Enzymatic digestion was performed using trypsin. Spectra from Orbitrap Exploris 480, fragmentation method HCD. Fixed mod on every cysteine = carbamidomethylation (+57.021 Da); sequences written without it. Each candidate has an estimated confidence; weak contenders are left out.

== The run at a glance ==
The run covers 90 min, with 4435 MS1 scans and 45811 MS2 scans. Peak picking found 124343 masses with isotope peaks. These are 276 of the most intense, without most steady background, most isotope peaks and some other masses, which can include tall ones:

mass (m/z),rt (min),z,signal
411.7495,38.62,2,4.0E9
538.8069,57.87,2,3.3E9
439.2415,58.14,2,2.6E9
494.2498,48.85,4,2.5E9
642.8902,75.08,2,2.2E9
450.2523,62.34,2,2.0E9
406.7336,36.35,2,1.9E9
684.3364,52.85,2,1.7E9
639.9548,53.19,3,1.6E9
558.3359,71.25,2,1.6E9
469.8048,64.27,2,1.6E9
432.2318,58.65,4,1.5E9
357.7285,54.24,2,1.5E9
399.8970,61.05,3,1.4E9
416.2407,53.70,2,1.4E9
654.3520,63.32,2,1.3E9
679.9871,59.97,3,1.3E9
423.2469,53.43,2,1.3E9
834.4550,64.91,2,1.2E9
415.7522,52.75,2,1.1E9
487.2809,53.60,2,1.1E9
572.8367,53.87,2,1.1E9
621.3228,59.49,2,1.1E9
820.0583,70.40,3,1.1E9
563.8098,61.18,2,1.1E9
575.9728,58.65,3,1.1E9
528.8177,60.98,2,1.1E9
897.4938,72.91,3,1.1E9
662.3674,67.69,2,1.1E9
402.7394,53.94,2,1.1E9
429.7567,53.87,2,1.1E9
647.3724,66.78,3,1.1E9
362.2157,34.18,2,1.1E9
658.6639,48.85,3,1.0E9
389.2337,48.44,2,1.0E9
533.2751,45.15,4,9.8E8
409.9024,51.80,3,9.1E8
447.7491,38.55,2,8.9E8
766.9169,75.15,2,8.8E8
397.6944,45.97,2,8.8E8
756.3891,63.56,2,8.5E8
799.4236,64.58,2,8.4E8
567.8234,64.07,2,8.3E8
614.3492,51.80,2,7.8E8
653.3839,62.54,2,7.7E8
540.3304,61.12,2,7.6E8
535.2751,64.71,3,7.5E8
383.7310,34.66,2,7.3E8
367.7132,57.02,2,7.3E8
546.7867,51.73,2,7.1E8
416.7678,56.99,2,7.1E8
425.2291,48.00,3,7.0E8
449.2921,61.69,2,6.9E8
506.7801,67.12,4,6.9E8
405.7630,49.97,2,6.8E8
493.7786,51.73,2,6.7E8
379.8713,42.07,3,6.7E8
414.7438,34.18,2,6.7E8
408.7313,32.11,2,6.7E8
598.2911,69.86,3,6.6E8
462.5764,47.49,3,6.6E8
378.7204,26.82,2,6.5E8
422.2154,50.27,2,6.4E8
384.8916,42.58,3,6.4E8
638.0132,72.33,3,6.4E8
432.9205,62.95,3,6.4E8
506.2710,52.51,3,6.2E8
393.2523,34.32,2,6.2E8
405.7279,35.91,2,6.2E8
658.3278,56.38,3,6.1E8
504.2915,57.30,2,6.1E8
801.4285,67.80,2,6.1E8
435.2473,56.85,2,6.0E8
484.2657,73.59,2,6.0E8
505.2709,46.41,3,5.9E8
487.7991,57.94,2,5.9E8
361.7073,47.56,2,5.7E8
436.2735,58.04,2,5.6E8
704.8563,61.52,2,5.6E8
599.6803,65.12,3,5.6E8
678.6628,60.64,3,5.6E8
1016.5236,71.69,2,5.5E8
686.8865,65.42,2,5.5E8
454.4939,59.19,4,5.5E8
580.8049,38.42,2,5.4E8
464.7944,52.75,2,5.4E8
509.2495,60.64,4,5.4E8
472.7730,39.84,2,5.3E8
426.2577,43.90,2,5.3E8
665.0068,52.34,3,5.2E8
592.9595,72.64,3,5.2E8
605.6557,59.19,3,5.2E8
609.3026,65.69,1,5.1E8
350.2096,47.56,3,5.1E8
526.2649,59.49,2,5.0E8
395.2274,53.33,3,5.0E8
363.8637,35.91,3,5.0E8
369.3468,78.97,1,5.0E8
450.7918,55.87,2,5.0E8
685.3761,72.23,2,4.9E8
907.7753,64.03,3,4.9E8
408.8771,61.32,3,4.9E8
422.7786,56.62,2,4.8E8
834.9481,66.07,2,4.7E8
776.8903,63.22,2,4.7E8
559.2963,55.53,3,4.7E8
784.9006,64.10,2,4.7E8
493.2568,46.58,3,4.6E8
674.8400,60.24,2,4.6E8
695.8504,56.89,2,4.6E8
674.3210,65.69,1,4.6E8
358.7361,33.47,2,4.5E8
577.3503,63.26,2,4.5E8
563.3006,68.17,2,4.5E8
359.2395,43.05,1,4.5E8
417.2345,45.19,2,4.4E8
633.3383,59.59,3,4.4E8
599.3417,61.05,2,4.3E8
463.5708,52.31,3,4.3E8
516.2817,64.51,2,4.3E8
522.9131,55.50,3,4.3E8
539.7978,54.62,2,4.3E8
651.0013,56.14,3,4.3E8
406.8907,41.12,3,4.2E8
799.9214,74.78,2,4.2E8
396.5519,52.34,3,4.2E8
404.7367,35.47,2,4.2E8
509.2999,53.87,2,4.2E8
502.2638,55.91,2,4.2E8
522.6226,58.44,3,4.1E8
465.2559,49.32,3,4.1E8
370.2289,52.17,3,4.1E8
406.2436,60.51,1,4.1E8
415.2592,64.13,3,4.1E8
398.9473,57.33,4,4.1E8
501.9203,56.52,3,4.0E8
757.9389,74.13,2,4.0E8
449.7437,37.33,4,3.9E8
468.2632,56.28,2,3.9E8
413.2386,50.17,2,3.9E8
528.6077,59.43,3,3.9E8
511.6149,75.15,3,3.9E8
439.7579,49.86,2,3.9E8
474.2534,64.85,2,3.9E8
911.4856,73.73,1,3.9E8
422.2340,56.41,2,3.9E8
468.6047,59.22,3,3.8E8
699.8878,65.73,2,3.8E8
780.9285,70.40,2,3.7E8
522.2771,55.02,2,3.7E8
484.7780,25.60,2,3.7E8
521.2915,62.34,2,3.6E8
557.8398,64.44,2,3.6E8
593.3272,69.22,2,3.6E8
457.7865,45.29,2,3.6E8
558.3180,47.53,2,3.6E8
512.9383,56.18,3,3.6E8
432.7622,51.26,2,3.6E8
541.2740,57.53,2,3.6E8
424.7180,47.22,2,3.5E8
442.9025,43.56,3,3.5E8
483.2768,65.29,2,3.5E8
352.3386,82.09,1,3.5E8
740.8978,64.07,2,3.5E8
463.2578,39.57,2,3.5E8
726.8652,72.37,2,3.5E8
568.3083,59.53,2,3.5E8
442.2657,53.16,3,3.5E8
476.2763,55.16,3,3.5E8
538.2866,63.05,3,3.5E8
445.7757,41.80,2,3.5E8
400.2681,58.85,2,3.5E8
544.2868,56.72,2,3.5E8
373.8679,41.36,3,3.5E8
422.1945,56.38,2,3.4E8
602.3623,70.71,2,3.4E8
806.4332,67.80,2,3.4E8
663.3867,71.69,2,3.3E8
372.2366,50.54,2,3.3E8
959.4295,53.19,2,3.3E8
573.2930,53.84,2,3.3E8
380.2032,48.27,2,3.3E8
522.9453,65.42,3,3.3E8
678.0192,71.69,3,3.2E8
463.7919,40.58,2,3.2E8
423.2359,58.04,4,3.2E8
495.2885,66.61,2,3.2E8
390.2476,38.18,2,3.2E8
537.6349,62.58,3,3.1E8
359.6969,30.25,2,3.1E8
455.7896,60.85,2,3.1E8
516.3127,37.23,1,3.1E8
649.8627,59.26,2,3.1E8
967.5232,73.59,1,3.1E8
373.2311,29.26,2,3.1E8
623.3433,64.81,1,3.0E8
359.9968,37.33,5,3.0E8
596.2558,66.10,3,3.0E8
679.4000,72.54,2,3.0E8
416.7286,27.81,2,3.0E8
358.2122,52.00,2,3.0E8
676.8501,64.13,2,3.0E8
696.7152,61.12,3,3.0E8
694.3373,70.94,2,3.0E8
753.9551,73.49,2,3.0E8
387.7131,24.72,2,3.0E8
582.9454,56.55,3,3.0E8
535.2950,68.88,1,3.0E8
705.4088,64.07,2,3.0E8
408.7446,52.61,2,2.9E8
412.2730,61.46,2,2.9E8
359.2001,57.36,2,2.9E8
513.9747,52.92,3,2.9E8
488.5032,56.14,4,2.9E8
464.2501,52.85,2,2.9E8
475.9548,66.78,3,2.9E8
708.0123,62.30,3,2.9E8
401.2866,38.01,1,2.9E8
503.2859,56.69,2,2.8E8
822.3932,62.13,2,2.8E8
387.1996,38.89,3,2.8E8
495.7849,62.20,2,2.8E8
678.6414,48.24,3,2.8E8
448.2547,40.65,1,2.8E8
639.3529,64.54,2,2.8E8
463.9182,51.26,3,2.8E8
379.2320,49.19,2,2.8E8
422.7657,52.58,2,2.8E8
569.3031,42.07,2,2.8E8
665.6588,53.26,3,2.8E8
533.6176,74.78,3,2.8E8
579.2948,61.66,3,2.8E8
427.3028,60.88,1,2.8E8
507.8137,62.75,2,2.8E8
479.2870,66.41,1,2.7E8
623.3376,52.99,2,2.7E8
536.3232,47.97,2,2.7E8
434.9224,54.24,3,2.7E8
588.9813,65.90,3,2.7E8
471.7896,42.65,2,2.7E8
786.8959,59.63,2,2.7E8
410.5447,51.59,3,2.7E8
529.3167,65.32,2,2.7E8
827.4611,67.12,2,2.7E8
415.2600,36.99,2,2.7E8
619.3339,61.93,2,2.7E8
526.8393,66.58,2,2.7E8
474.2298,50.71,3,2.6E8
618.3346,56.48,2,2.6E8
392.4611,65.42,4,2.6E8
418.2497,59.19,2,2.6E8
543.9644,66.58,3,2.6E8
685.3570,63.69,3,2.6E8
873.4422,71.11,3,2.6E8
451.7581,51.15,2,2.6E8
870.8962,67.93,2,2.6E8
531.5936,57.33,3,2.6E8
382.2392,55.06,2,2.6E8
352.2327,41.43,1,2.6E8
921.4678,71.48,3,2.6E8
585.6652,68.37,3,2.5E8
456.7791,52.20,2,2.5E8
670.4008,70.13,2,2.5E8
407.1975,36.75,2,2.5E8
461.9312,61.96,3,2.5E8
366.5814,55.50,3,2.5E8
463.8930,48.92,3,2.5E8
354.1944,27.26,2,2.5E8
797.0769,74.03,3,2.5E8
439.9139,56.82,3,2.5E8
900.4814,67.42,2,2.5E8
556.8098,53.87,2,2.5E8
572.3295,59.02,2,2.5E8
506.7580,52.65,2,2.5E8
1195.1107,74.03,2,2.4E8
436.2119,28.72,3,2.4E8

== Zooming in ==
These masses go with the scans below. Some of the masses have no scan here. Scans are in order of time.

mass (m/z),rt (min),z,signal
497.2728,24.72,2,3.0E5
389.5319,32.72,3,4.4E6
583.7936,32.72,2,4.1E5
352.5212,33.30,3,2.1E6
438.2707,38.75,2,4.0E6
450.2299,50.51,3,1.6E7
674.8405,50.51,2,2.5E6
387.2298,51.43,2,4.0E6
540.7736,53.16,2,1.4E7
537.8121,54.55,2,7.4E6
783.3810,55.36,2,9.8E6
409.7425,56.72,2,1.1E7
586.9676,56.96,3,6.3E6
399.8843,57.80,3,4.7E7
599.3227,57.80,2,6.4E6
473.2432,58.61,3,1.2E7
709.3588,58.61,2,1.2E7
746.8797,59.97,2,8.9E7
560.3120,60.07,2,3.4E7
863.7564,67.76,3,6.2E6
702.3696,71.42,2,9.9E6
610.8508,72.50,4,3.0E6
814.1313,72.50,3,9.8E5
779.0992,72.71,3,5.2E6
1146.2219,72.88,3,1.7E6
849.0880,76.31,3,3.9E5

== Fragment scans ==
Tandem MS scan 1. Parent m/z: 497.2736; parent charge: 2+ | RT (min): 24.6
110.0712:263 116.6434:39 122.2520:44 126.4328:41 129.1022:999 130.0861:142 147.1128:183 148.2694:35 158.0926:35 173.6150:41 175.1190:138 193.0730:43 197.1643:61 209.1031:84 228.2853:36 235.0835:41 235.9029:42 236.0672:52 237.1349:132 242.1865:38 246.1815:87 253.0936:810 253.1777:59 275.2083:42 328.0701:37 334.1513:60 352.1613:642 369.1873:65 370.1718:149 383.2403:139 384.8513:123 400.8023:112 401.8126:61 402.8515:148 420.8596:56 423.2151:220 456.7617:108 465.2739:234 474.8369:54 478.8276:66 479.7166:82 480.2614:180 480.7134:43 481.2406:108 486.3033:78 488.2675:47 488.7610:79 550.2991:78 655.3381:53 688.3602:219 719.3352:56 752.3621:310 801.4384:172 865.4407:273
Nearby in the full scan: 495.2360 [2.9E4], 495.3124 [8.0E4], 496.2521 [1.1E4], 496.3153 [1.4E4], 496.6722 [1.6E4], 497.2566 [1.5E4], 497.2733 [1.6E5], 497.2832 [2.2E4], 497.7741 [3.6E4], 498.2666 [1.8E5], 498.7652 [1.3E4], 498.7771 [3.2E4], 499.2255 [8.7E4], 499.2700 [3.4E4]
Likeliest peptide: KLSDM[Oxidation]GAKK [likely, 80%]
Explained peaks:
  129.1022 y_1-H2O
  130.0861 y_1-NH3
  147.1128 y_1
  242.1865 b_2
  275.2083 y_2
  465.2739 precursor-CH4SO++
  486.3033 y_5-CH4SO
  488.2675 precursor-H2O++
  488.7610 precursor-NH3++
  550.2991 y_5
  655.3381 b_7-CH4SO
  688.3602 y_7-CH4SO
  719.3352 b_7
  752.3621 y_7
  865.4407 y_8

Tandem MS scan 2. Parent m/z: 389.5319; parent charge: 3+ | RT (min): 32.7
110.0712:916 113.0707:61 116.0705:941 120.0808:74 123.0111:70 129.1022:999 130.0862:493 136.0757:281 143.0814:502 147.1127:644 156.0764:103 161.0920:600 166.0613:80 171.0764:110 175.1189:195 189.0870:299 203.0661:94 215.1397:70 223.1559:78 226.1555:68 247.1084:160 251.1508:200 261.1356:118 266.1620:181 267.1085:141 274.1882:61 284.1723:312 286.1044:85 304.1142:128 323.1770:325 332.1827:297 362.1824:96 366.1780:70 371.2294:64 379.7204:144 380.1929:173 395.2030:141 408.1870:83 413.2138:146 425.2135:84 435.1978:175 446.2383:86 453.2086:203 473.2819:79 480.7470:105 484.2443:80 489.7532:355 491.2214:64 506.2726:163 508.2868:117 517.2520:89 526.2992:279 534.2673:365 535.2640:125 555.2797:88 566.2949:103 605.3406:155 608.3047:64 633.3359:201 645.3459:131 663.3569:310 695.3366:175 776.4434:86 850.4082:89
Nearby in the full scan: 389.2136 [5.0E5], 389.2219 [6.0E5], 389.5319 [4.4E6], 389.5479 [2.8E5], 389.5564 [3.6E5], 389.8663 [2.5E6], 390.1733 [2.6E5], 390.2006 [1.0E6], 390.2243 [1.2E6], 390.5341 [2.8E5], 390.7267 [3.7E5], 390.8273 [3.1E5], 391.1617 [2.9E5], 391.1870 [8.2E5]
Likeliest peptide: STSDIHIEHK [confident, 99%]
Explained peaks:
  110.0712 imm H
  129.1022 y_1-H2O
  130.0862 y_1-NH3
  147.1127 y_1
  161.0920 a_2
  171.0764 b_2-H2O
  189.0870 b_2
  203.0661 int. SD
  223.1559 int. IH-CO
  251.1508 int. IH
  266.1620 y_2-H2O
  267.1085 int. EH
  284.1723 y_2
  286.1044 int. TSD-H2O
  304.1142 int. TSD
  323.1770 y_5-H2O++
  332.1827 y_5++
  362.1824 int. HIE-H2O
  366.1780 int. DIH
  379.7204 y_6-H2O++
  380.1929 int. HIE
  395.2030 y_3-H2O
  413.2138 y_3
  446.2383 y_7++
  453.2086 int. SDIH
  480.7470 y_8-H2O++
  489.7532 y_8++
  508.2868 y_4-H2O
  517.2520 int. HIEH
  526.2992 y_4
  645.3459 y_5-H2O
  663.3569 y_5
  776.4434 y_6

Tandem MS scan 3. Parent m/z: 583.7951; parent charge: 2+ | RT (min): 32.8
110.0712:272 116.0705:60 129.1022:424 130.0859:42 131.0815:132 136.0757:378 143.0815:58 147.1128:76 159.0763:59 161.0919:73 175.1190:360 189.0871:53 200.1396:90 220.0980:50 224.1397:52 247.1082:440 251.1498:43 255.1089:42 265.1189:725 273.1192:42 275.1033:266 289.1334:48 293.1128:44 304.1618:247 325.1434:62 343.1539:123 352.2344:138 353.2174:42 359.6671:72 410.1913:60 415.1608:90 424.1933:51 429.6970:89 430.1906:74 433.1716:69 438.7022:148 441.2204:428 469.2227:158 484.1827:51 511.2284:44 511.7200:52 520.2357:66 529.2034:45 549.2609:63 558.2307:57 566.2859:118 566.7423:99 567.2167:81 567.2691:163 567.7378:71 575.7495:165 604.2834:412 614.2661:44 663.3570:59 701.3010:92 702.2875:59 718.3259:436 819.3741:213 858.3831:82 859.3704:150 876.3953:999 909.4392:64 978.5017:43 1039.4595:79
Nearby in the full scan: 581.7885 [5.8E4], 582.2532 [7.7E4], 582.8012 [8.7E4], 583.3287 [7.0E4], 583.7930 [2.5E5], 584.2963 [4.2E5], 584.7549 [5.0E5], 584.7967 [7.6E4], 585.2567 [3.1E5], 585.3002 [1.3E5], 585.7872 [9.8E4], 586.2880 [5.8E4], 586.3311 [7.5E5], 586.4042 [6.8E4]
Likeliest peptide: no peptide assigned

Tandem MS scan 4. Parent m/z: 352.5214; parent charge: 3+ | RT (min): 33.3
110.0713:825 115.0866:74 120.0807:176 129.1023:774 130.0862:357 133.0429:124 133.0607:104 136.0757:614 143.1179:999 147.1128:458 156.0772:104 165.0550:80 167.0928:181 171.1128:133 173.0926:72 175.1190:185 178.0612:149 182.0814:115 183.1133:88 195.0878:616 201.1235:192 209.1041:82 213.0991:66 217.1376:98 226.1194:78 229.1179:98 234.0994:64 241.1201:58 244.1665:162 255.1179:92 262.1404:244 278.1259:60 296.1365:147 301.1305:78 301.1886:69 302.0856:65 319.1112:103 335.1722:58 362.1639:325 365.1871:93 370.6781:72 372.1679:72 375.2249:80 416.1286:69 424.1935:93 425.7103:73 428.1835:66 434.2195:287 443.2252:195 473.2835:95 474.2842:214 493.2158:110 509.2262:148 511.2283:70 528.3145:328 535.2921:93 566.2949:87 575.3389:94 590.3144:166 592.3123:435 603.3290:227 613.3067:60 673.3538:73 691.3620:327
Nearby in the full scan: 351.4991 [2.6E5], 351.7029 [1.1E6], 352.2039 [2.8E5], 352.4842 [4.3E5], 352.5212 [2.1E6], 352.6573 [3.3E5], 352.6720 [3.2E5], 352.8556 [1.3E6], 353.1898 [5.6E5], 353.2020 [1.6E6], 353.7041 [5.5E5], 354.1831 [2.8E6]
Likeliest peptide: GLGHTGGTIDK [likely, 75%]; else GLGHTGGTLDK [unlikely, 20%]
Explained peaks under the best match:
  110.0713 imm H
  129.1023 y_1-H2O
  130.0862 y_1-NH3
  143.1179 a_2
  147.1128 y_1
  171.1128 b_2
  262.1404 y_2
  278.1259 int. GHT-H2O
  296.1365 int. GHT
  375.2249 y_3
  434.2195 y_9-H2O++
  443.2252 y_9++
  590.3144 y_6
  673.3538 y_7-H2O
  691.3620 y_7

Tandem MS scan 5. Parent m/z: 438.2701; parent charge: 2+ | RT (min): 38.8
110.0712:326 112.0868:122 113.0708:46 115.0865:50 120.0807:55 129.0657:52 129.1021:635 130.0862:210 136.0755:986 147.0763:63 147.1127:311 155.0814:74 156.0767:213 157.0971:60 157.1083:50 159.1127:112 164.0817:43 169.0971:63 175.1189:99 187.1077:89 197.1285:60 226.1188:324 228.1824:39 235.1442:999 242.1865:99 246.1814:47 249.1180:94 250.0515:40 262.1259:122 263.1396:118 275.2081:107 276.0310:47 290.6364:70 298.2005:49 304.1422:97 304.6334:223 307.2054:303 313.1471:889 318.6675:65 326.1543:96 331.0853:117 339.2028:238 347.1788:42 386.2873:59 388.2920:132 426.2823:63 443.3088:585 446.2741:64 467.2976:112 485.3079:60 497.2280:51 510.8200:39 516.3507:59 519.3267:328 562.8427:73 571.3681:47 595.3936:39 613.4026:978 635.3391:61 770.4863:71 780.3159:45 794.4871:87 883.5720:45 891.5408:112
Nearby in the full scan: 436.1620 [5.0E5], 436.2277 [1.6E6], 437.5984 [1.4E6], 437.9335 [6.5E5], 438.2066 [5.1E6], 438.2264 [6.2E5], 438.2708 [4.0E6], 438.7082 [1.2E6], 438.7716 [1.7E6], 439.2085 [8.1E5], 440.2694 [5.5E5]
Likeliest peptide: YVPQLKK [probable, 90%]
Explained peaks:
  129.1021 y_1-H2O
  130.0862 y_1-NH3
  136.0755 imm Y
  147.1127 y_1
  235.1442 a_2
  263.1396 b_2
  275.2081 y_2
  307.2054 y_5++
  339.2028 int. PQL
  388.2920 y_3
  467.2976 int. PQLK
  516.3507 y_4
  613.4026 y_5

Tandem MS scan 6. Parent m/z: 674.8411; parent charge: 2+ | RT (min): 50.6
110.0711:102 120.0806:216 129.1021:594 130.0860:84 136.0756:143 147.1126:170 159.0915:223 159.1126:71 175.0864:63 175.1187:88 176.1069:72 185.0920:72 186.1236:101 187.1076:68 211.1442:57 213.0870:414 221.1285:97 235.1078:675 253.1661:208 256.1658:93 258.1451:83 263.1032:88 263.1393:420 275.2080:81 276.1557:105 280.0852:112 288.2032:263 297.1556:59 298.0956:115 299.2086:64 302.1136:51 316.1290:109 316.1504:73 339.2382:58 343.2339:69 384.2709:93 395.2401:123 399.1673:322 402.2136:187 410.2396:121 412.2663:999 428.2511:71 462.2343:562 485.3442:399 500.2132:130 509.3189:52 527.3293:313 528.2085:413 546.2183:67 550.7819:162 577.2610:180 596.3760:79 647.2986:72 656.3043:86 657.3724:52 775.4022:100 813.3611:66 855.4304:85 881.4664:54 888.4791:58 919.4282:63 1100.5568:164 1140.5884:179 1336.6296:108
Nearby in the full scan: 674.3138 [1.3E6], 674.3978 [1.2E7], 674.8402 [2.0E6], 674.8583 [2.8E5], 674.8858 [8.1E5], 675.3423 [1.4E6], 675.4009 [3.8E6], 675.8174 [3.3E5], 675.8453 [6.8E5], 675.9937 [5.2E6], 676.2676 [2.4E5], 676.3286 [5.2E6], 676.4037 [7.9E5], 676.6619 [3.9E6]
Likeliest peptide: FTPDLKDEDIR [probable, 90%]
Explained peaks:
  120.0806 imm F
  175.1187 y_1
  221.1285 a_2
  288.2032 y_2
  550.7819 y_9++
  647.2986 y_5
  888.4791 y_7
  1100.5568 y_9

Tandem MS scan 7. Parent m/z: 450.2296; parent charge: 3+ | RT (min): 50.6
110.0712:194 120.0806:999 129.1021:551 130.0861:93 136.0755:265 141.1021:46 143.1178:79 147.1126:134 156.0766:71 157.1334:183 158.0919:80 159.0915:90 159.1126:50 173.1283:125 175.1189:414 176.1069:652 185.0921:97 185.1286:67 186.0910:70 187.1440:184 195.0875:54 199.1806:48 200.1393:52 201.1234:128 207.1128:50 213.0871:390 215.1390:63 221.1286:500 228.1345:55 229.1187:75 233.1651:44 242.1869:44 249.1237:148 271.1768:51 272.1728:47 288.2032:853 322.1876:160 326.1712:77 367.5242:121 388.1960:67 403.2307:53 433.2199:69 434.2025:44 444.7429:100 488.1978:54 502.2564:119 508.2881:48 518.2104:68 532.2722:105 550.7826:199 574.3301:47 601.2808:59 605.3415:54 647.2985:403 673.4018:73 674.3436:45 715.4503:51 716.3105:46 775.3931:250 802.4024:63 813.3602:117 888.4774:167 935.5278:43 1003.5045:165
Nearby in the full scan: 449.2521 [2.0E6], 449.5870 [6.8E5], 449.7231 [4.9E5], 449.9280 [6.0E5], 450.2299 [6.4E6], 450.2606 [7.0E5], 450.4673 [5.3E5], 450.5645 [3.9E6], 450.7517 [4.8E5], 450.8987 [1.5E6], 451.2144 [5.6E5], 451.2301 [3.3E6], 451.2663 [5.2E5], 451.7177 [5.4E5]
The same neutral mass as scan 6, at another charge and at about the same time. The peaks in common include that scan's y_1, y_2, y_5, y_7 and y_9++.
Likeliest peptide: FTPDLKDEDIR [confident, 99%]
Explained peaks:
  120.0806 imm F
  158.0919 y_1-NH3
  175.1189 y_1
  185.0921 int. PD-CO
  201.1234 int. DL-CO
  213.0871 int. PD
  221.1286 a_2
  229.1187 int. DL
  242.1869 int. LK
  249.1237 b_2
  271.1768 y_2-NH3
  288.2032 y_2
  326.1712 int. PDL
  367.5242 y_9+++
  403.2307 y_3
  444.7429 y_7++
  488.1978 int. KDED
  502.2564 y_8++
  532.2722 y_4
  550.7826 y_9++
  647.2985 y_5
  775.3931 y_6
  888.4774 y_7
  1003.5045 y_8

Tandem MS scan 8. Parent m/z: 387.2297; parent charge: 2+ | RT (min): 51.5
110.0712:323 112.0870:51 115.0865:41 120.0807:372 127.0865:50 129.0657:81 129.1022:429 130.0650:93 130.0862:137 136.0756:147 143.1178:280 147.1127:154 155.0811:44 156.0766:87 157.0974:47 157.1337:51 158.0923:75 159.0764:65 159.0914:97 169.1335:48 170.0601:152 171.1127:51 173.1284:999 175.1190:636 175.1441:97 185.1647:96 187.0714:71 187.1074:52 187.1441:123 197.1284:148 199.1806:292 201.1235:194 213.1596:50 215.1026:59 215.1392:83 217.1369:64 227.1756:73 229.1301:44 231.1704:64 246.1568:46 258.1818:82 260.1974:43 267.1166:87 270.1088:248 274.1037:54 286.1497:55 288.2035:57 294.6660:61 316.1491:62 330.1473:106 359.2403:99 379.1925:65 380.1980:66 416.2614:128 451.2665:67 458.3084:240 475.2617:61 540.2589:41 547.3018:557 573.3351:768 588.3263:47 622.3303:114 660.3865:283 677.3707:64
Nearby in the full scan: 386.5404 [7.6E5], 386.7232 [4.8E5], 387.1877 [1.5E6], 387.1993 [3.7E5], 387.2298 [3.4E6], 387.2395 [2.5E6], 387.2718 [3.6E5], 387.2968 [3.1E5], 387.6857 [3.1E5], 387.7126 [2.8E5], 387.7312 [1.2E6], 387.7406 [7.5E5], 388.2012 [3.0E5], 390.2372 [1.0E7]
Likeliest peptide: no reliable match

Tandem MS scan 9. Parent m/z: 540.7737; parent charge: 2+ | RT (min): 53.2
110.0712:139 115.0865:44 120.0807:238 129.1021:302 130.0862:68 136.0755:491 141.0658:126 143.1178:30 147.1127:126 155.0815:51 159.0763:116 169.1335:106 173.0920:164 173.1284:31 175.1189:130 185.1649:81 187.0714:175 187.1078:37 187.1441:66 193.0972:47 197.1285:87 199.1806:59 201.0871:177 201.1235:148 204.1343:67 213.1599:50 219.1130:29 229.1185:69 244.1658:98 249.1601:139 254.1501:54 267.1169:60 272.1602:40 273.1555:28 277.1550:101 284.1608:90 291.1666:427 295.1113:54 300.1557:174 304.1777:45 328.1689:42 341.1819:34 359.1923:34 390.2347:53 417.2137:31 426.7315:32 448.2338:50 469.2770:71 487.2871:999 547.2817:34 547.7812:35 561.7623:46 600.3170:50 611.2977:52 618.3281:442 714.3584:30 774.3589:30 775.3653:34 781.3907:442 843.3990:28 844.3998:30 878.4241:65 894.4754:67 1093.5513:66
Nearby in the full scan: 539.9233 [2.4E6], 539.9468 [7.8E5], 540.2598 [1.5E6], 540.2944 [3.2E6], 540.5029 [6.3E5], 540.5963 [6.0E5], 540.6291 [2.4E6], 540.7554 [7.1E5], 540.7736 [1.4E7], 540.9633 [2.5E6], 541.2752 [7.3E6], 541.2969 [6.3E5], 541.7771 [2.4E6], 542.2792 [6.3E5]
Likeliest peptide: ADIYMPVSGK [confident, 99%]
Explained peaks:
  129.1021 y_1-H2O
  130.0862 y_1-NH3
  136.0755 imm Y
  147.1127 y_1
  159.0763 a_2
  169.1335 int. PV-CO
  187.0714 b_2
  187.1078 y_2-NH3
  197.1285 int. PV
  201.1235 int. DI-CO
  204.1343 y_2
  229.1185 int. DI
  249.1601 int. IY-CO
  267.1169 int. YM-CO
  272.1602 a_3
  273.1555 y_3-H2O
  277.1550 int. IY
  284.1608 int. PVS
  291.1666 y_3
  295.1113 int. YM
  300.1557 b_3
  328.1689 int. MPV
  341.1819 int. PVSG
  390.2347 y_4
  469.2770 y_5-H2O
  487.2871 y_5
  600.3170 y_6-H2O
  618.3281 y_6
  781.3907 y_7
  894.4754 y_8

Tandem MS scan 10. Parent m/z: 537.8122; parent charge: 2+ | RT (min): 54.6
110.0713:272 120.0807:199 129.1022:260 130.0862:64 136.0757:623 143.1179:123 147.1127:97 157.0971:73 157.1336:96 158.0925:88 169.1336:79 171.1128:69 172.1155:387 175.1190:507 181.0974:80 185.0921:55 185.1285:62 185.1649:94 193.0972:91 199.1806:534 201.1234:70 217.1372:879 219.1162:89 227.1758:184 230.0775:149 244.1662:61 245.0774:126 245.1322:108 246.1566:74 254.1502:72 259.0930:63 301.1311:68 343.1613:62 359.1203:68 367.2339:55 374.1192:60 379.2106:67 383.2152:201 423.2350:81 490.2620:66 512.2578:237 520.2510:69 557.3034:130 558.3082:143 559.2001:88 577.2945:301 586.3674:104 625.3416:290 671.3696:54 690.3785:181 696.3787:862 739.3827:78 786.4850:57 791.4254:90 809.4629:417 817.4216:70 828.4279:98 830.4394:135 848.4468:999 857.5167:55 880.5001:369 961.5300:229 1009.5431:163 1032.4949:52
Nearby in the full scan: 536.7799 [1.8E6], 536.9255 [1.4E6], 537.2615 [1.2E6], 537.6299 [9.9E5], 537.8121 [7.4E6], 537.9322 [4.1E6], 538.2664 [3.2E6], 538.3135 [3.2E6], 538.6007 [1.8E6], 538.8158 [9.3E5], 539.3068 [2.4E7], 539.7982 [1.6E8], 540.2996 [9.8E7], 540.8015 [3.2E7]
Likeliest peptide: ILGTISSIDR [confident, 99%]
Explained peaks:
  158.0925 y_1-NH3
  175.1190 y_1
  199.1806 a_2
  227.1758 b_2
  367.2339 b_4-H2O
  490.2620 y_4
  577.2945 y_5
  690.3785 y_6
  791.4254 y_7
  830.4394 y_8-H2O
  848.4468 y_8
  961.5300 y_9

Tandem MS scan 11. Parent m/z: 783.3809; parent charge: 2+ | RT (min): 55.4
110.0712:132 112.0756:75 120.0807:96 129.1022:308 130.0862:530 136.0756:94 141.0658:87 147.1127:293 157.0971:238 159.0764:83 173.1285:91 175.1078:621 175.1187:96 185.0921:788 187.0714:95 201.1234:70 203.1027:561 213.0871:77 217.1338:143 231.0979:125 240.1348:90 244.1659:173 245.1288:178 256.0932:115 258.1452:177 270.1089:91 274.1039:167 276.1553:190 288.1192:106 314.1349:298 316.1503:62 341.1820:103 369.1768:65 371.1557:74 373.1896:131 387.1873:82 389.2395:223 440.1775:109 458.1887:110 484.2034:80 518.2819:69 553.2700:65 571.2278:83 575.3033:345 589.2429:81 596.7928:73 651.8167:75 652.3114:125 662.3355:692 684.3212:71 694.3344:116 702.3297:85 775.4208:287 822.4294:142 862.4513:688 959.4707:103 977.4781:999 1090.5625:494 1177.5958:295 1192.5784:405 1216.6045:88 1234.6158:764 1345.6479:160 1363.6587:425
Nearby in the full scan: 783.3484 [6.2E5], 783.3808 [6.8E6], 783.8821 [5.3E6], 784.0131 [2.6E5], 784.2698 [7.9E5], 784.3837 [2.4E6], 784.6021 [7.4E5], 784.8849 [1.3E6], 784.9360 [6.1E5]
Likeliest peptide: TTEGSLDSLSGEIEK [confident, 99%]
Explained peaks:
  129.1022 y_1-H2O
  130.0862 y_1-NH3
  147.1127 y_1
  159.0764 int. EG-CO
  173.1285 int. SL-CO
  175.1078 a_2
  185.0921 b_2-H2O
  187.0714 int. EG
  201.1234 int. SL
  203.1027 b_2
  213.0871 int. TE-H2O
  231.0979 int. TE
  256.0932 int. EGS-H2O
  258.1452 y_2-H2O
  270.1089 int. TEG-H2O
  274.1039 int. EGS
  276.1553 y_2
  288.1192 int. TEG
  314.1349 b_3-H2O
  316.1503 int. SLD
  371.1557 b_4-H2O
  387.1873 int. EGSL
  389.2395 y_3
  458.1887 b_5-H2O
  518.2819 y_4
  575.3033 y_5
  662.3355 y_6
  775.4208 y_7
  862.4513 y_8
  959.4707 y_9-H2O
  977.4781 y_9
  1090.5625 y_10
  1177.5958 y_11
  1216.6045 y_12-H2O
  1234.6158 y_12
  1345.6479 y_13-H2O
  1363.6587 y_13

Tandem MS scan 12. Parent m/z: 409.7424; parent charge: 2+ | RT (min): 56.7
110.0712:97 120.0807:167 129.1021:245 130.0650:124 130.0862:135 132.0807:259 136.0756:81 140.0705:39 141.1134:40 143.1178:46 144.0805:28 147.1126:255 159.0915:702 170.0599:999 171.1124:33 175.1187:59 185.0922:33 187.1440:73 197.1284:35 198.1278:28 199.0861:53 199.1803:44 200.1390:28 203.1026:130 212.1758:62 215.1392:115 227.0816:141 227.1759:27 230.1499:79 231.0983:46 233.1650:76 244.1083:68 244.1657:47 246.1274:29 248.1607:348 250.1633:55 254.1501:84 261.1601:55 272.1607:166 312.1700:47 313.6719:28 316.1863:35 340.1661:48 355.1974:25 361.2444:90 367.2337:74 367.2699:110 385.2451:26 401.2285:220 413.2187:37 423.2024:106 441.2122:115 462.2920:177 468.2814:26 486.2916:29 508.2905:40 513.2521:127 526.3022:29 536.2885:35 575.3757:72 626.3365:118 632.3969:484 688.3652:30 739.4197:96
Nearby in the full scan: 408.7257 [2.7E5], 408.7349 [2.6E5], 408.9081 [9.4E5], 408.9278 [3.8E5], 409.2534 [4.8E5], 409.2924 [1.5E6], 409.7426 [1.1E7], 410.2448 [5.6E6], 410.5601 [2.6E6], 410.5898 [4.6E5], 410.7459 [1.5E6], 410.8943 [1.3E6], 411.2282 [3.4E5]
Likeliest peptide: WGITITK [confident, 99%]
Explained peaks:
  129.1021 y_1-H2O
  130.0862 y_1-NH3
  147.1126 y_1
  159.0915 imm W
  230.1499 y_2-H2O
  244.1083 b_2
  248.1607 y_2
  254.1501 int. GIT-H2O
  272.1607 int. GIT
  316.1863 int. TIT
  361.2444 y_3
  385.2451 int. GITI
  401.2285 precursor-NH3++
  462.2920 y_4
  575.3757 y_5
  632.3969 y_6

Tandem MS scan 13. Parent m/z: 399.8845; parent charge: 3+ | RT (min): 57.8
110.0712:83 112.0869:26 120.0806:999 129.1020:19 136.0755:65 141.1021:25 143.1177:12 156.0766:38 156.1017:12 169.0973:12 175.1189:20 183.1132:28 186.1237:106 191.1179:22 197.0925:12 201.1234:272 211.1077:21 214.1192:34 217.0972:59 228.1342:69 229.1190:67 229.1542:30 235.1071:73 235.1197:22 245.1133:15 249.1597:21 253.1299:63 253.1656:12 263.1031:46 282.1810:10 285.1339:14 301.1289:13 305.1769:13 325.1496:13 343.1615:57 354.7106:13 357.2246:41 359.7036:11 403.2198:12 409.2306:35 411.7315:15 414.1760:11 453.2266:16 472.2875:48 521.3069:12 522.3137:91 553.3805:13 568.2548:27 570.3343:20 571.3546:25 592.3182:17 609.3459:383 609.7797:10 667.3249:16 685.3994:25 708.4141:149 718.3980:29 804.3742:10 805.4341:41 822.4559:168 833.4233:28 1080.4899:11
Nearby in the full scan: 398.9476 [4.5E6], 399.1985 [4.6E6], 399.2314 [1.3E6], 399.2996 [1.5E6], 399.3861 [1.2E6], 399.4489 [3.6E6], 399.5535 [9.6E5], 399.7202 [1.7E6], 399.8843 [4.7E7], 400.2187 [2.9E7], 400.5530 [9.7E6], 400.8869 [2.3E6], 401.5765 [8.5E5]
Likeliest peptide: FDINVSLRPH [confident, 99%]
Explained peaks:
  110.0712 imm H
  112.0869 imm R-NH3
  120.0806 imm F
  156.0766 y_1
  183.1132 int. SL-H2O
  186.1237 int. NV-CO
  201.1234 int. SL
  214.1192 int. NV
  228.1342 int. IN
  229.1190 int. DI
  235.1071 a_2
  235.1197 y_2-H2O
  253.1299 y_2
  263.1031 b_2
  305.1769 y_5++
  343.1615 int. DIN
  354.7106 y_6++
  357.2246 int. SLR
  403.2198 y_7-NH3++
  409.2306 y_3
  411.7315 y_7++
  522.3137 y_4
  592.3182 y_5-NH3
  609.3459 y_5
  708.4141 y_6
  805.4341 y_7-NH3
  822.4559 y_7

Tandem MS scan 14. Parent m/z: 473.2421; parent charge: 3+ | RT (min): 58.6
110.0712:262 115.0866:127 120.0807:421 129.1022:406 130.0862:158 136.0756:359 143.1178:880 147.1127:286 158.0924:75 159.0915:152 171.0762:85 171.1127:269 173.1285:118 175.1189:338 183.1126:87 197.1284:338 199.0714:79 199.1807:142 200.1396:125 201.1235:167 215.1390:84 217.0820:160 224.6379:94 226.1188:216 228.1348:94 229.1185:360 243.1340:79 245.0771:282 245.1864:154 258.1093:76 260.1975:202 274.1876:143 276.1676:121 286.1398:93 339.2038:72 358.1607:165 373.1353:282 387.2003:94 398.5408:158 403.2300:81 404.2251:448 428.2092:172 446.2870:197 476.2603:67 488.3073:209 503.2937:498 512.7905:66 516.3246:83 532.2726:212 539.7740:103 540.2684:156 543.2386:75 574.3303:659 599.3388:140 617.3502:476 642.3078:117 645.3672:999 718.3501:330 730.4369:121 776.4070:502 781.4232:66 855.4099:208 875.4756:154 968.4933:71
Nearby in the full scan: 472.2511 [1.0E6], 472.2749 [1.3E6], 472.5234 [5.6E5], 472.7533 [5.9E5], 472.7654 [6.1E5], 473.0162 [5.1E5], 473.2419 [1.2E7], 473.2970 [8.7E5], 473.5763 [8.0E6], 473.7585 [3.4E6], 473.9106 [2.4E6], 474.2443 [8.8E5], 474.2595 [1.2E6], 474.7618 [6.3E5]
Likeliest peptide: GLDEQVMAAVQTR [confident, 99%]
Explained peaks:
  143.1178 a_2
  158.0924 y_1-NH3
  171.1127 b_2
  175.1189 y_1
  276.1676 y_2
  286.1398 b_3
  358.1607 int. LDE
  373.1353 int. DEQ
  387.2003 y_3-NH3
  404.2251 y_3
  503.2937 y_4
  543.2386 b_5
  574.3303 y_5
  642.3078 b_6
  645.3672 y_6
  776.4070 y_7
  875.4756 y_8

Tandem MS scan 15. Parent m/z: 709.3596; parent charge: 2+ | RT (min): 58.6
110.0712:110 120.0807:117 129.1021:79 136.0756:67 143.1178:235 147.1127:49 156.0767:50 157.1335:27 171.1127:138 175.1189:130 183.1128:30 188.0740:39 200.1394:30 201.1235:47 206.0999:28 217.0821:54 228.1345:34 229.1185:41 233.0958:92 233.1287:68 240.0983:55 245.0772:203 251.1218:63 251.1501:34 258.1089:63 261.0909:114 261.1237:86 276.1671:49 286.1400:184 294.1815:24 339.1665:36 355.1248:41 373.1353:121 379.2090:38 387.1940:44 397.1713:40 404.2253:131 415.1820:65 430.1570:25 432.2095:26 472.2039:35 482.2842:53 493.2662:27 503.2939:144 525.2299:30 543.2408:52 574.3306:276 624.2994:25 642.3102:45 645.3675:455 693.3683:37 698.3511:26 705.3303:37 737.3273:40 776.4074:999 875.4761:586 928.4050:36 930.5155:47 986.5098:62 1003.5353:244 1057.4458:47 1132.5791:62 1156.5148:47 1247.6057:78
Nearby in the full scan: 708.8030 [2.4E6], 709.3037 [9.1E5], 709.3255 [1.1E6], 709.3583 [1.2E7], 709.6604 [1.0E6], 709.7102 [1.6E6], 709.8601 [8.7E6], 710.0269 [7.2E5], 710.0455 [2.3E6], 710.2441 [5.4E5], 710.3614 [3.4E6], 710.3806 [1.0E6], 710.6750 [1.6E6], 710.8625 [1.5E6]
The same neutral mass as scan 14, at another charge and at about the same time. The peaks in common include that scan's y_1, y_2, y_3, y_4, y_5, y_6, y_7 and y_8.
Likeliest peptide: GLDEQVMAAVQTR [confident, 99%]
Explained peaks:
  143.1178 a_2
  171.1127 b_2
  175.1189 y_1
  200.1394 int. QV-CO
  201.1235 int. LD-CO
  217.0821 int. DE-CO
  228.1345 int. QV
  229.1185 int. LD
  240.0983 int. EQ-H2O
  245.0772 int. DE
  258.1089 int. EQ
  276.1671 y_2
  286.1400 b_3
  355.1248 int. DEQ-H2O
  373.1353 int. DEQ
  397.1713 b_4-H2O
  404.2253 y_3
  415.1820 b_4
  472.2039 int. DEQV
  493.2662 y_9-H2O++
  503.2939 y_4
  525.2299 b_5-H2O
  543.2408 b_5
  574.3306 y_5
  642.3102 b_6
  645.3675 y_6
  776.4074 y_7
  875.4761 y_8
  986.5098 y_9-NH3
  1003.5353 y_9
  1132.5791 y_10
  1247.6057 y_11

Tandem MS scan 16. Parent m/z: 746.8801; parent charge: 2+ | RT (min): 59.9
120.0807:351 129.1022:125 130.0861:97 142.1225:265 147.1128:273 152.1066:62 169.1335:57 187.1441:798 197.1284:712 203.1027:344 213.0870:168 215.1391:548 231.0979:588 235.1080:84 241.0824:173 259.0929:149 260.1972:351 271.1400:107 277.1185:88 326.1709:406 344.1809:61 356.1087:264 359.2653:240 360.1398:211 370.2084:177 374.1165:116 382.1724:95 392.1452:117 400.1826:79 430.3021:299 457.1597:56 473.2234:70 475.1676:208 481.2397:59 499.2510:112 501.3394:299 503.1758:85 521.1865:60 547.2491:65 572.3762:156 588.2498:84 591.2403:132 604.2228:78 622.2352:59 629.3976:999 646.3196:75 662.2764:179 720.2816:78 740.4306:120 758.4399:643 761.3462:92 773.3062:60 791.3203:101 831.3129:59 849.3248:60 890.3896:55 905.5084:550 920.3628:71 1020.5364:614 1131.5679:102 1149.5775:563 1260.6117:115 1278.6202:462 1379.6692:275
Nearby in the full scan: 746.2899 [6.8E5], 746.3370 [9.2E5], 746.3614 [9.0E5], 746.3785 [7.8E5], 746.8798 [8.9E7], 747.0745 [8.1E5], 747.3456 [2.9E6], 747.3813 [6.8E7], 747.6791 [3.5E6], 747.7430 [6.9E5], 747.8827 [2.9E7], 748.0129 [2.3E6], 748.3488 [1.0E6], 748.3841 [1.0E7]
Likeliest peptide: ITEEDFEGAAAVIK [confident, 99%]
Explained peaks:
  120.0807 imm F
  129.1022 y_1-H2O
  130.0861 y_1-NH3
  147.1128 y_1
  187.1441 a_2
  197.1284 b_2-H2O
  203.1027 int. TE-CO
  213.0870 int. TE-H2O
  215.1391 b_2
  231.0979 int. TE
  241.0824 int. EE-H2O
  259.0929 int. EE
  260.1972 y_2
  271.1400 int. GAAA
  277.1185 int. FE
  326.1709 b_3-H2O
  344.1809 b_3
  356.1087 int. EED-H2O
  359.2653 y_3
  360.1398 int. TEE
  374.1165 int. EED
  392.1452 int. EDF
  430.3021 y_4
  473.2234 b_4
  475.1676 int. TEED
  501.3394 y_5
  521.1865 int. EEDF
  572.3762 y_6
  588.2498 b_5
  629.3976 y_7
  740.4306 y_8-H2O
  758.4399 y_8
  905.5084 y_9
  1020.5364 y_10
  1131.5679 y_11-H2O
  1149.5775 y_11
  1260.6117 y_12-H2O
  1278.6202 y_12
  1379.6692 y_13

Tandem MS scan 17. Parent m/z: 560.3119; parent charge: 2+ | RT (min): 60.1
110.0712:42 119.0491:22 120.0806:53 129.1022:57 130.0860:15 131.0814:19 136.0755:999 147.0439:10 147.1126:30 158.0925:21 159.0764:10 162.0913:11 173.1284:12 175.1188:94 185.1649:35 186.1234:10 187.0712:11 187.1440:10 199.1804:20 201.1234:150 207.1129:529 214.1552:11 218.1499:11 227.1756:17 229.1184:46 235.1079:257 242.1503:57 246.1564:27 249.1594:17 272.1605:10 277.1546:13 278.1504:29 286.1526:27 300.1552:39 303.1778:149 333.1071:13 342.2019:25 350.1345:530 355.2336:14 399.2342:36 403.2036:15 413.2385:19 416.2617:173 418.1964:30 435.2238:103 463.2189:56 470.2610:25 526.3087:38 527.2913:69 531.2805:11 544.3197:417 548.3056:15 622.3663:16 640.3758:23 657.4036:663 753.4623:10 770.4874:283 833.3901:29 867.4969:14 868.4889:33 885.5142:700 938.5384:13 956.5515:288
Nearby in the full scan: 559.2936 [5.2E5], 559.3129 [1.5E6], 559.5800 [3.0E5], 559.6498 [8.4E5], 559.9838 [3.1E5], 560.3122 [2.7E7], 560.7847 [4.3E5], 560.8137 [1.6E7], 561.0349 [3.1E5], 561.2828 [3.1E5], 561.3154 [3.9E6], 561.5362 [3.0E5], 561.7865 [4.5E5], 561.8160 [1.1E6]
Likeliest peptide: YADILQIGAR [confident, 99%]
Explained peaks:
  136.0755 imm Y
  158.0925 y_1-NH3
  159.0764 int. AD-CO
  175.1188 y_1
  187.0712 int. AD
  199.1804 int. IL-CO
  201.1234 int. DI-CO
  207.1129 a_2
  214.1552 int. LQ-CO
  227.1756 int. IL
  229.1184 int. DI
  235.1079 b_2
  242.1503 int. LQ
  246.1564 y_2
  286.1526 y_3-NH3
  300.1552 int. ADI
  303.1778 y_3
  342.2019 int. DIL
  350.1345 b_3
  355.2336 int. ILQ
  399.2342 y_4-NH3
  413.2385 int. ADIL
  416.2617 y_4
  435.2238 a_4
  463.2189 b_4
  470.2610 int. DILQ
  527.2913 y_5-NH3
  544.3197 y_5
  640.3758 y_6-NH3
  657.4036 y_6
  753.4623 y_7-NH3
  770.4874 y_7
  867.4969 y_8-H2O
  868.4889 y_8-NH3
  885.5142 y_8
  938.5384 y_9-H2O
  956.5515 y_9

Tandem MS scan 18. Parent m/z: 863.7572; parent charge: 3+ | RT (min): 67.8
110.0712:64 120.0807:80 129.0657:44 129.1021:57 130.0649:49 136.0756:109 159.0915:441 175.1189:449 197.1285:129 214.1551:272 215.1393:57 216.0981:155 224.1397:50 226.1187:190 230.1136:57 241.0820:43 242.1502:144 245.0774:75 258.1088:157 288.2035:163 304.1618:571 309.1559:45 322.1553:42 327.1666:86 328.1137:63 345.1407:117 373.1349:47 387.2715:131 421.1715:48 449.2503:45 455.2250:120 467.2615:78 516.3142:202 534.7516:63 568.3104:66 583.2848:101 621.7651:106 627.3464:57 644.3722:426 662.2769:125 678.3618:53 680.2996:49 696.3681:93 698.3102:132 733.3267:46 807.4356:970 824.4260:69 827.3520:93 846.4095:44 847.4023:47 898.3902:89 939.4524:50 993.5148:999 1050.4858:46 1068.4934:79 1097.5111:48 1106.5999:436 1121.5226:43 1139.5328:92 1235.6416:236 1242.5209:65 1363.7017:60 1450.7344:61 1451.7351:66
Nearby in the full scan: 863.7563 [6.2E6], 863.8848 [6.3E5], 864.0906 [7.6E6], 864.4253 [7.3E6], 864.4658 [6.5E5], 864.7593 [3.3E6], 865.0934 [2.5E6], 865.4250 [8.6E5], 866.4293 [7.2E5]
Likeliest peptide: unidentified

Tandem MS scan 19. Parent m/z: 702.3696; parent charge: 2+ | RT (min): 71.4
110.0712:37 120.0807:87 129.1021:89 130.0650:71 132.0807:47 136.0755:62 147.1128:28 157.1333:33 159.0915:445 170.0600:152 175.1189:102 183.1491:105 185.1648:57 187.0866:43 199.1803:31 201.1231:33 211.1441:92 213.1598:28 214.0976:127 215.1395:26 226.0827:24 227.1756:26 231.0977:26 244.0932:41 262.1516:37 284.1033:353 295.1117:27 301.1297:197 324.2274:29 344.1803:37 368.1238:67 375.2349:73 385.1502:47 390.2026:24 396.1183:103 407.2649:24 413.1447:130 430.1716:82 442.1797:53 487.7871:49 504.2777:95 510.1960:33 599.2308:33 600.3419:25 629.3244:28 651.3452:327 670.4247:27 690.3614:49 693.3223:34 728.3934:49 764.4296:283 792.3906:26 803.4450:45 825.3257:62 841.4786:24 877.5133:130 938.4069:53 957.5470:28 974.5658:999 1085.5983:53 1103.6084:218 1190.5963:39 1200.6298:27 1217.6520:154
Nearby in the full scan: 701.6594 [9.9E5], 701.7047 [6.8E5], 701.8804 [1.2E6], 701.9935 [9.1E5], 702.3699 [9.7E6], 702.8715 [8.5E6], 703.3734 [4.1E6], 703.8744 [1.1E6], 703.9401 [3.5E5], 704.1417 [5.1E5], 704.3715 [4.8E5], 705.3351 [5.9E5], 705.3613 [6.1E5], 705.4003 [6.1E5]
Likeliest peptide: WNEPIIFELSR [confident, 99%]
Explained peaks:
  120.0807 imm F
  159.0915 imm W
  175.1189 y_1
  183.1491 int. PI-CO
  199.1803 int. II-CO
  201.1231 int. LS
  211.1441 int. PI
  226.0827 int. NE-H2O
  227.1756 int. II
  244.0932 int. NE
  262.1516 y_2
  284.1033 b_2-NH3
  301.1297 b_2
  324.2274 int. PII
  375.2349 y_3
  390.2026 int. IFE
  413.1447 b_3-NH3
  430.1716 b_3
  487.7871 y_8++
  504.2777 y_4
  510.1960 b_4-NH3
  600.3419 int. PIIFE
  651.3452 y_5
  764.4296 y_6
  877.5133 y_7
  957.5470 y_8-NH3
  974.5658 y_8
  1085.5983 y_9-H2O
  1103.6084 y_9
  1200.6298 y_10-NH3
  1217.6520 y_10

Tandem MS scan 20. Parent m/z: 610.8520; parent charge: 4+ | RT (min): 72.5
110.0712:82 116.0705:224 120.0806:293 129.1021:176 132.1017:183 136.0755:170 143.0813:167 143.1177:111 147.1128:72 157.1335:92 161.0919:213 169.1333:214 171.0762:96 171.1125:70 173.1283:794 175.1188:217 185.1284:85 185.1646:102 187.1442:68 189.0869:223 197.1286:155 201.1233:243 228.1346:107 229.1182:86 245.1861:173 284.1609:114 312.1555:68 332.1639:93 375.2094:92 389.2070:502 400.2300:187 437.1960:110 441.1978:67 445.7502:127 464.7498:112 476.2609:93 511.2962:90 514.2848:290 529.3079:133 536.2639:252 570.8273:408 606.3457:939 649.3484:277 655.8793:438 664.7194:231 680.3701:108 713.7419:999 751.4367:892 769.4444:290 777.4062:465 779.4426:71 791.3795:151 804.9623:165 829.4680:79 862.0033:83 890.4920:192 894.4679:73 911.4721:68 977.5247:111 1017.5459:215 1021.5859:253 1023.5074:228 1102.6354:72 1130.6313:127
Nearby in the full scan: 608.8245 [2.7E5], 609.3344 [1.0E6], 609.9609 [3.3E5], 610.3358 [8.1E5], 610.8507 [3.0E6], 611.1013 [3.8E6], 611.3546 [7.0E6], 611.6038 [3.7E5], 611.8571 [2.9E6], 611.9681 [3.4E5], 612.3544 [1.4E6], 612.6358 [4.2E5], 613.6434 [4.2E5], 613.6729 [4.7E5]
Likeliest peptide: STLFNRLAGGLVAIVENRPGVTR [confident, 99%]
Explained peaks:
  120.0806 imm F
  143.1177 int. GL-CO
  157.1335 int. LA-CO
  161.0919 a_2
  171.0762 b_2-H2O
  171.1125 int. GL
  173.1283 int. VT-CO
  175.1188 y_1
  185.1284 int. LA
  189.0869 b_2
  201.1233 int. VT
  228.1346 int. GGL
  229.1182 int. VE
  284.1609 b_3-H2O
  400.2300 y_7++
  464.7498 y_8++
  511.2962 y_5-H2O
  514.2848 y_9++
  529.3079 y_5
  570.8273 y_10++
  606.3457 y_11++
  655.8793 y_12++
  664.7194 y_19+++
  713.7419 y_20+++
  751.4367 y_21+++
  769.4444 y_15++
  804.9623 y_16++
  911.4721 y_8-NH3
  1017.5459 b_10
  1102.6354 a_11
  1130.6313 b_11

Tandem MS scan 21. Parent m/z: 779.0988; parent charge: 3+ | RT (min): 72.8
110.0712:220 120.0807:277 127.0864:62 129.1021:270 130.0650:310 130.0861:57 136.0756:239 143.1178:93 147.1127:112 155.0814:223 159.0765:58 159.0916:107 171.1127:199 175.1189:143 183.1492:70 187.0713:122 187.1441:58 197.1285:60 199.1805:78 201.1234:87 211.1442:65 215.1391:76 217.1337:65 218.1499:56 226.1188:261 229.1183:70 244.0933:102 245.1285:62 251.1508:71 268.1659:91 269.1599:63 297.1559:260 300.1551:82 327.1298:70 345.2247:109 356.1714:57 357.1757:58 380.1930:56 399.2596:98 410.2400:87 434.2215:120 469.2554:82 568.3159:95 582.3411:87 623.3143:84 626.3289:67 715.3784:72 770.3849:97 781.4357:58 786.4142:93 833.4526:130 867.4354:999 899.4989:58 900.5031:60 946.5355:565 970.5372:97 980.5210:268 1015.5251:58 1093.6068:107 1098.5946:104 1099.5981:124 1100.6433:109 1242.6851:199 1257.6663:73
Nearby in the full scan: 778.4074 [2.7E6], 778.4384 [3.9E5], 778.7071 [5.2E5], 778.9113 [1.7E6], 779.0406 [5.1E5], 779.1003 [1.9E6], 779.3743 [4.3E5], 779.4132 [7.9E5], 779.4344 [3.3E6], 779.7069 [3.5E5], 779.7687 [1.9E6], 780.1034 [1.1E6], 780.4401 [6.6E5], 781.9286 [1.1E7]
Likeliest peptide: KGVSQIYGIPGAAILPFYDAVR [probable, 90%]
Explained peaks:
  120.0807 imm F
  127.0864 int. PG-CO
  136.0756 imm Y
  143.1178 int. GI-CO
  155.0814 int. PG
  159.0765 int. DA-CO
  171.1127 int. GI
  175.1189 y_1
  183.1492 int. IP-CO
  187.0713 int. DA
  211.1442 int. IP
  217.1337 int. PF-CO
  226.1188 int. PGA
  245.1285 int. PF
  268.1659 b_3-NH3
  297.1559 int. PGAA
  345.2247 y_3
  410.2400 int. PGAAI
  434.2215 y_7++
  623.3143 y_5
  770.3849 y_6
  833.4526 b_8
  867.4354 y_7
  946.5355 b_9
  980.5210 y_8
  1093.6068 y_9
  1242.6851 b_13

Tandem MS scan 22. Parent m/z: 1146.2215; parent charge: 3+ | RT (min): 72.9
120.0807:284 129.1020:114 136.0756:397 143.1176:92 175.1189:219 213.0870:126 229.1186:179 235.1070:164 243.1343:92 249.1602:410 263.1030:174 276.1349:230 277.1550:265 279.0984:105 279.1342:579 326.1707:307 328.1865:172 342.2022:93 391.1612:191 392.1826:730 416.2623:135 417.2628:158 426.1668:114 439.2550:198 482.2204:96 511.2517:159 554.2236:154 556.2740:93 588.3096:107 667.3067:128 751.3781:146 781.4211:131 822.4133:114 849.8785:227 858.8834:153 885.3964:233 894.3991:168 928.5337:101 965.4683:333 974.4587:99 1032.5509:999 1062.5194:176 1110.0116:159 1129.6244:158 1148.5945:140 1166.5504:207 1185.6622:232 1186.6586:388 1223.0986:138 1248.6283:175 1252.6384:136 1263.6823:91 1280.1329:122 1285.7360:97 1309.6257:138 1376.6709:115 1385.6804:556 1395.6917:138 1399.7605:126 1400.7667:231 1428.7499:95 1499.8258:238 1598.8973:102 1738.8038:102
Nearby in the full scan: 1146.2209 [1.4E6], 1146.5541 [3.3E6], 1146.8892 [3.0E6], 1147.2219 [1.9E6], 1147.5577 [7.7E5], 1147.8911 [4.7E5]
Likeliest peptide: IYDFQPDLIINSAGQDNHFTDPLASMSVTAR [probable, 90%]
Explained peaks:
  120.0807 imm F
  136.0756 imm Y
  175.1189 y_1
  213.0870 int. PD
  229.1186 int. DL
  235.1070 int. DF-CO
  249.1602 a_2
  263.1030 int. DF
  276.1349 int. FQ
  277.1550 b_2
  279.0984 int. YD
  326.1707 int. PDL
  342.2022 int. DLI
  391.1612 int. DFQ
  392.1826 b_3
  426.1668 int. YDF
  439.2550 int. PDLI
  554.2236 int. YDFQ
  667.3067 b_5
  751.3781 y_7
  822.4133 y_8
  974.4587 b_8-H2O
  1032.5509 y_10
  1110.0116 y_21++
  1166.5504 y_22++
  1223.0986 y_23++
  1248.6283 y_12
  1376.6709 y_26-H2O++
  1385.6804 y_26++
  1395.6917 y_13

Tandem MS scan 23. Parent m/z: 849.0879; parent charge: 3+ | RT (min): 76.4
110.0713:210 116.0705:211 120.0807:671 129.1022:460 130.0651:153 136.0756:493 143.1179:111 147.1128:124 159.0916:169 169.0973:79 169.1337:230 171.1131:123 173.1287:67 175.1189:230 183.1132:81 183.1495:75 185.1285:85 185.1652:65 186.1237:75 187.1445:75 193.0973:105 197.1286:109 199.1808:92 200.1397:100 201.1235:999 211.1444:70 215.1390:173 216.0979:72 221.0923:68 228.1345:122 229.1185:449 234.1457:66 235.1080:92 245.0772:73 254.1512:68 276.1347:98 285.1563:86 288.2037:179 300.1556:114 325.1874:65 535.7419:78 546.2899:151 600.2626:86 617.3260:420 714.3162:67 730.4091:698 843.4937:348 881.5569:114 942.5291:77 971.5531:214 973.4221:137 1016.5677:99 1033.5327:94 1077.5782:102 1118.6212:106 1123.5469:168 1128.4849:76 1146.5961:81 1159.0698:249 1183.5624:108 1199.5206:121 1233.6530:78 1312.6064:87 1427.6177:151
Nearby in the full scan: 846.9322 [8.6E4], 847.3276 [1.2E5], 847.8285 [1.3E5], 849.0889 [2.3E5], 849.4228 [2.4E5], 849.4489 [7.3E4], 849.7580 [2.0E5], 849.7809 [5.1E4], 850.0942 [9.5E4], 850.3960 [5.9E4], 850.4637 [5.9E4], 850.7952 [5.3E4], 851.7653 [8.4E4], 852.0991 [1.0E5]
Likeliest peptide: DIAGSEERDPLEDFQIIAEELR [confident, 99%]
Explained peaks:
  120.0807 imm F
  175.1189 y_1
  183.1495 int. PL-CO
  185.1285 int. IA
  201.1235 a_2
  211.1444 int. PL
  216.0979 int. AGS
  229.1185 b_2
  245.0772 int. ED
  276.1347 int. FQ
  288.2037 y_2
  300.1556 b_3
  535.7419 b_10++
  546.2899 y_4
  617.3260 y_5
  714.3162 b_13++
  730.4091 y_6
  843.4937 y_7
  971.5531 y_8
  973.4221 b_9
  1118.6212 y_9
  1123.5469 y_19++
  1159.0698 y_20++
  1183.5624 b_11
  1233.6530 y_10
  1312.6064 b_12
  1427.6177 b_13

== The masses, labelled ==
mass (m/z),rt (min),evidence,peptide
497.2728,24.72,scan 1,KLSDM[Oxidation]GAKK (uncertain)
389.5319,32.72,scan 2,STSDIHIEHK
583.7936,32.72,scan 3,unknown
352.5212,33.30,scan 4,GLGHTGGTIDK (I or L uncertain)
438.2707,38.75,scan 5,YVPQLKK
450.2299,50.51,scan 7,FTPDLKDEDIR
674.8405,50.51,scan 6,FTPDLKDEDIR
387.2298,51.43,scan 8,unknown
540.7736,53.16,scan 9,ADIYMPVSGK
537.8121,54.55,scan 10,ILGTISSIDR
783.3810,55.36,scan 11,TTEGSLDSLSGEIEK
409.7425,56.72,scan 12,WGITITK
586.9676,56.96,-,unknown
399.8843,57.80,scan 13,FDINVSLRPH
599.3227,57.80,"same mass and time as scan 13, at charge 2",FDINVSLRPH
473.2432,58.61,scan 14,GLDEQVMAAVQTR
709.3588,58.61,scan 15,GLDEQVMAAVQTR
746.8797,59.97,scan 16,ITEEDFEGAAAVIK
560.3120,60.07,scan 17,YADILQIGAR
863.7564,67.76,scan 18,unknown
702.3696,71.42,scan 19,WNEPIIFELSR
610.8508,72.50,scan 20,STLFNRLAGGLVAIVENRPGVTR
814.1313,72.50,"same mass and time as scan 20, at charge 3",STLFNRLAGGLVAIVENRPGVTR
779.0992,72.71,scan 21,KGVSQIYGIPGAAILPFYDAVR
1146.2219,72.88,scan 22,IYDFQPDLIINSAGQDNHFTDPLASMSVTAR
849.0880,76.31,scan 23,DIAGSEERDPLEDFQIIAEELR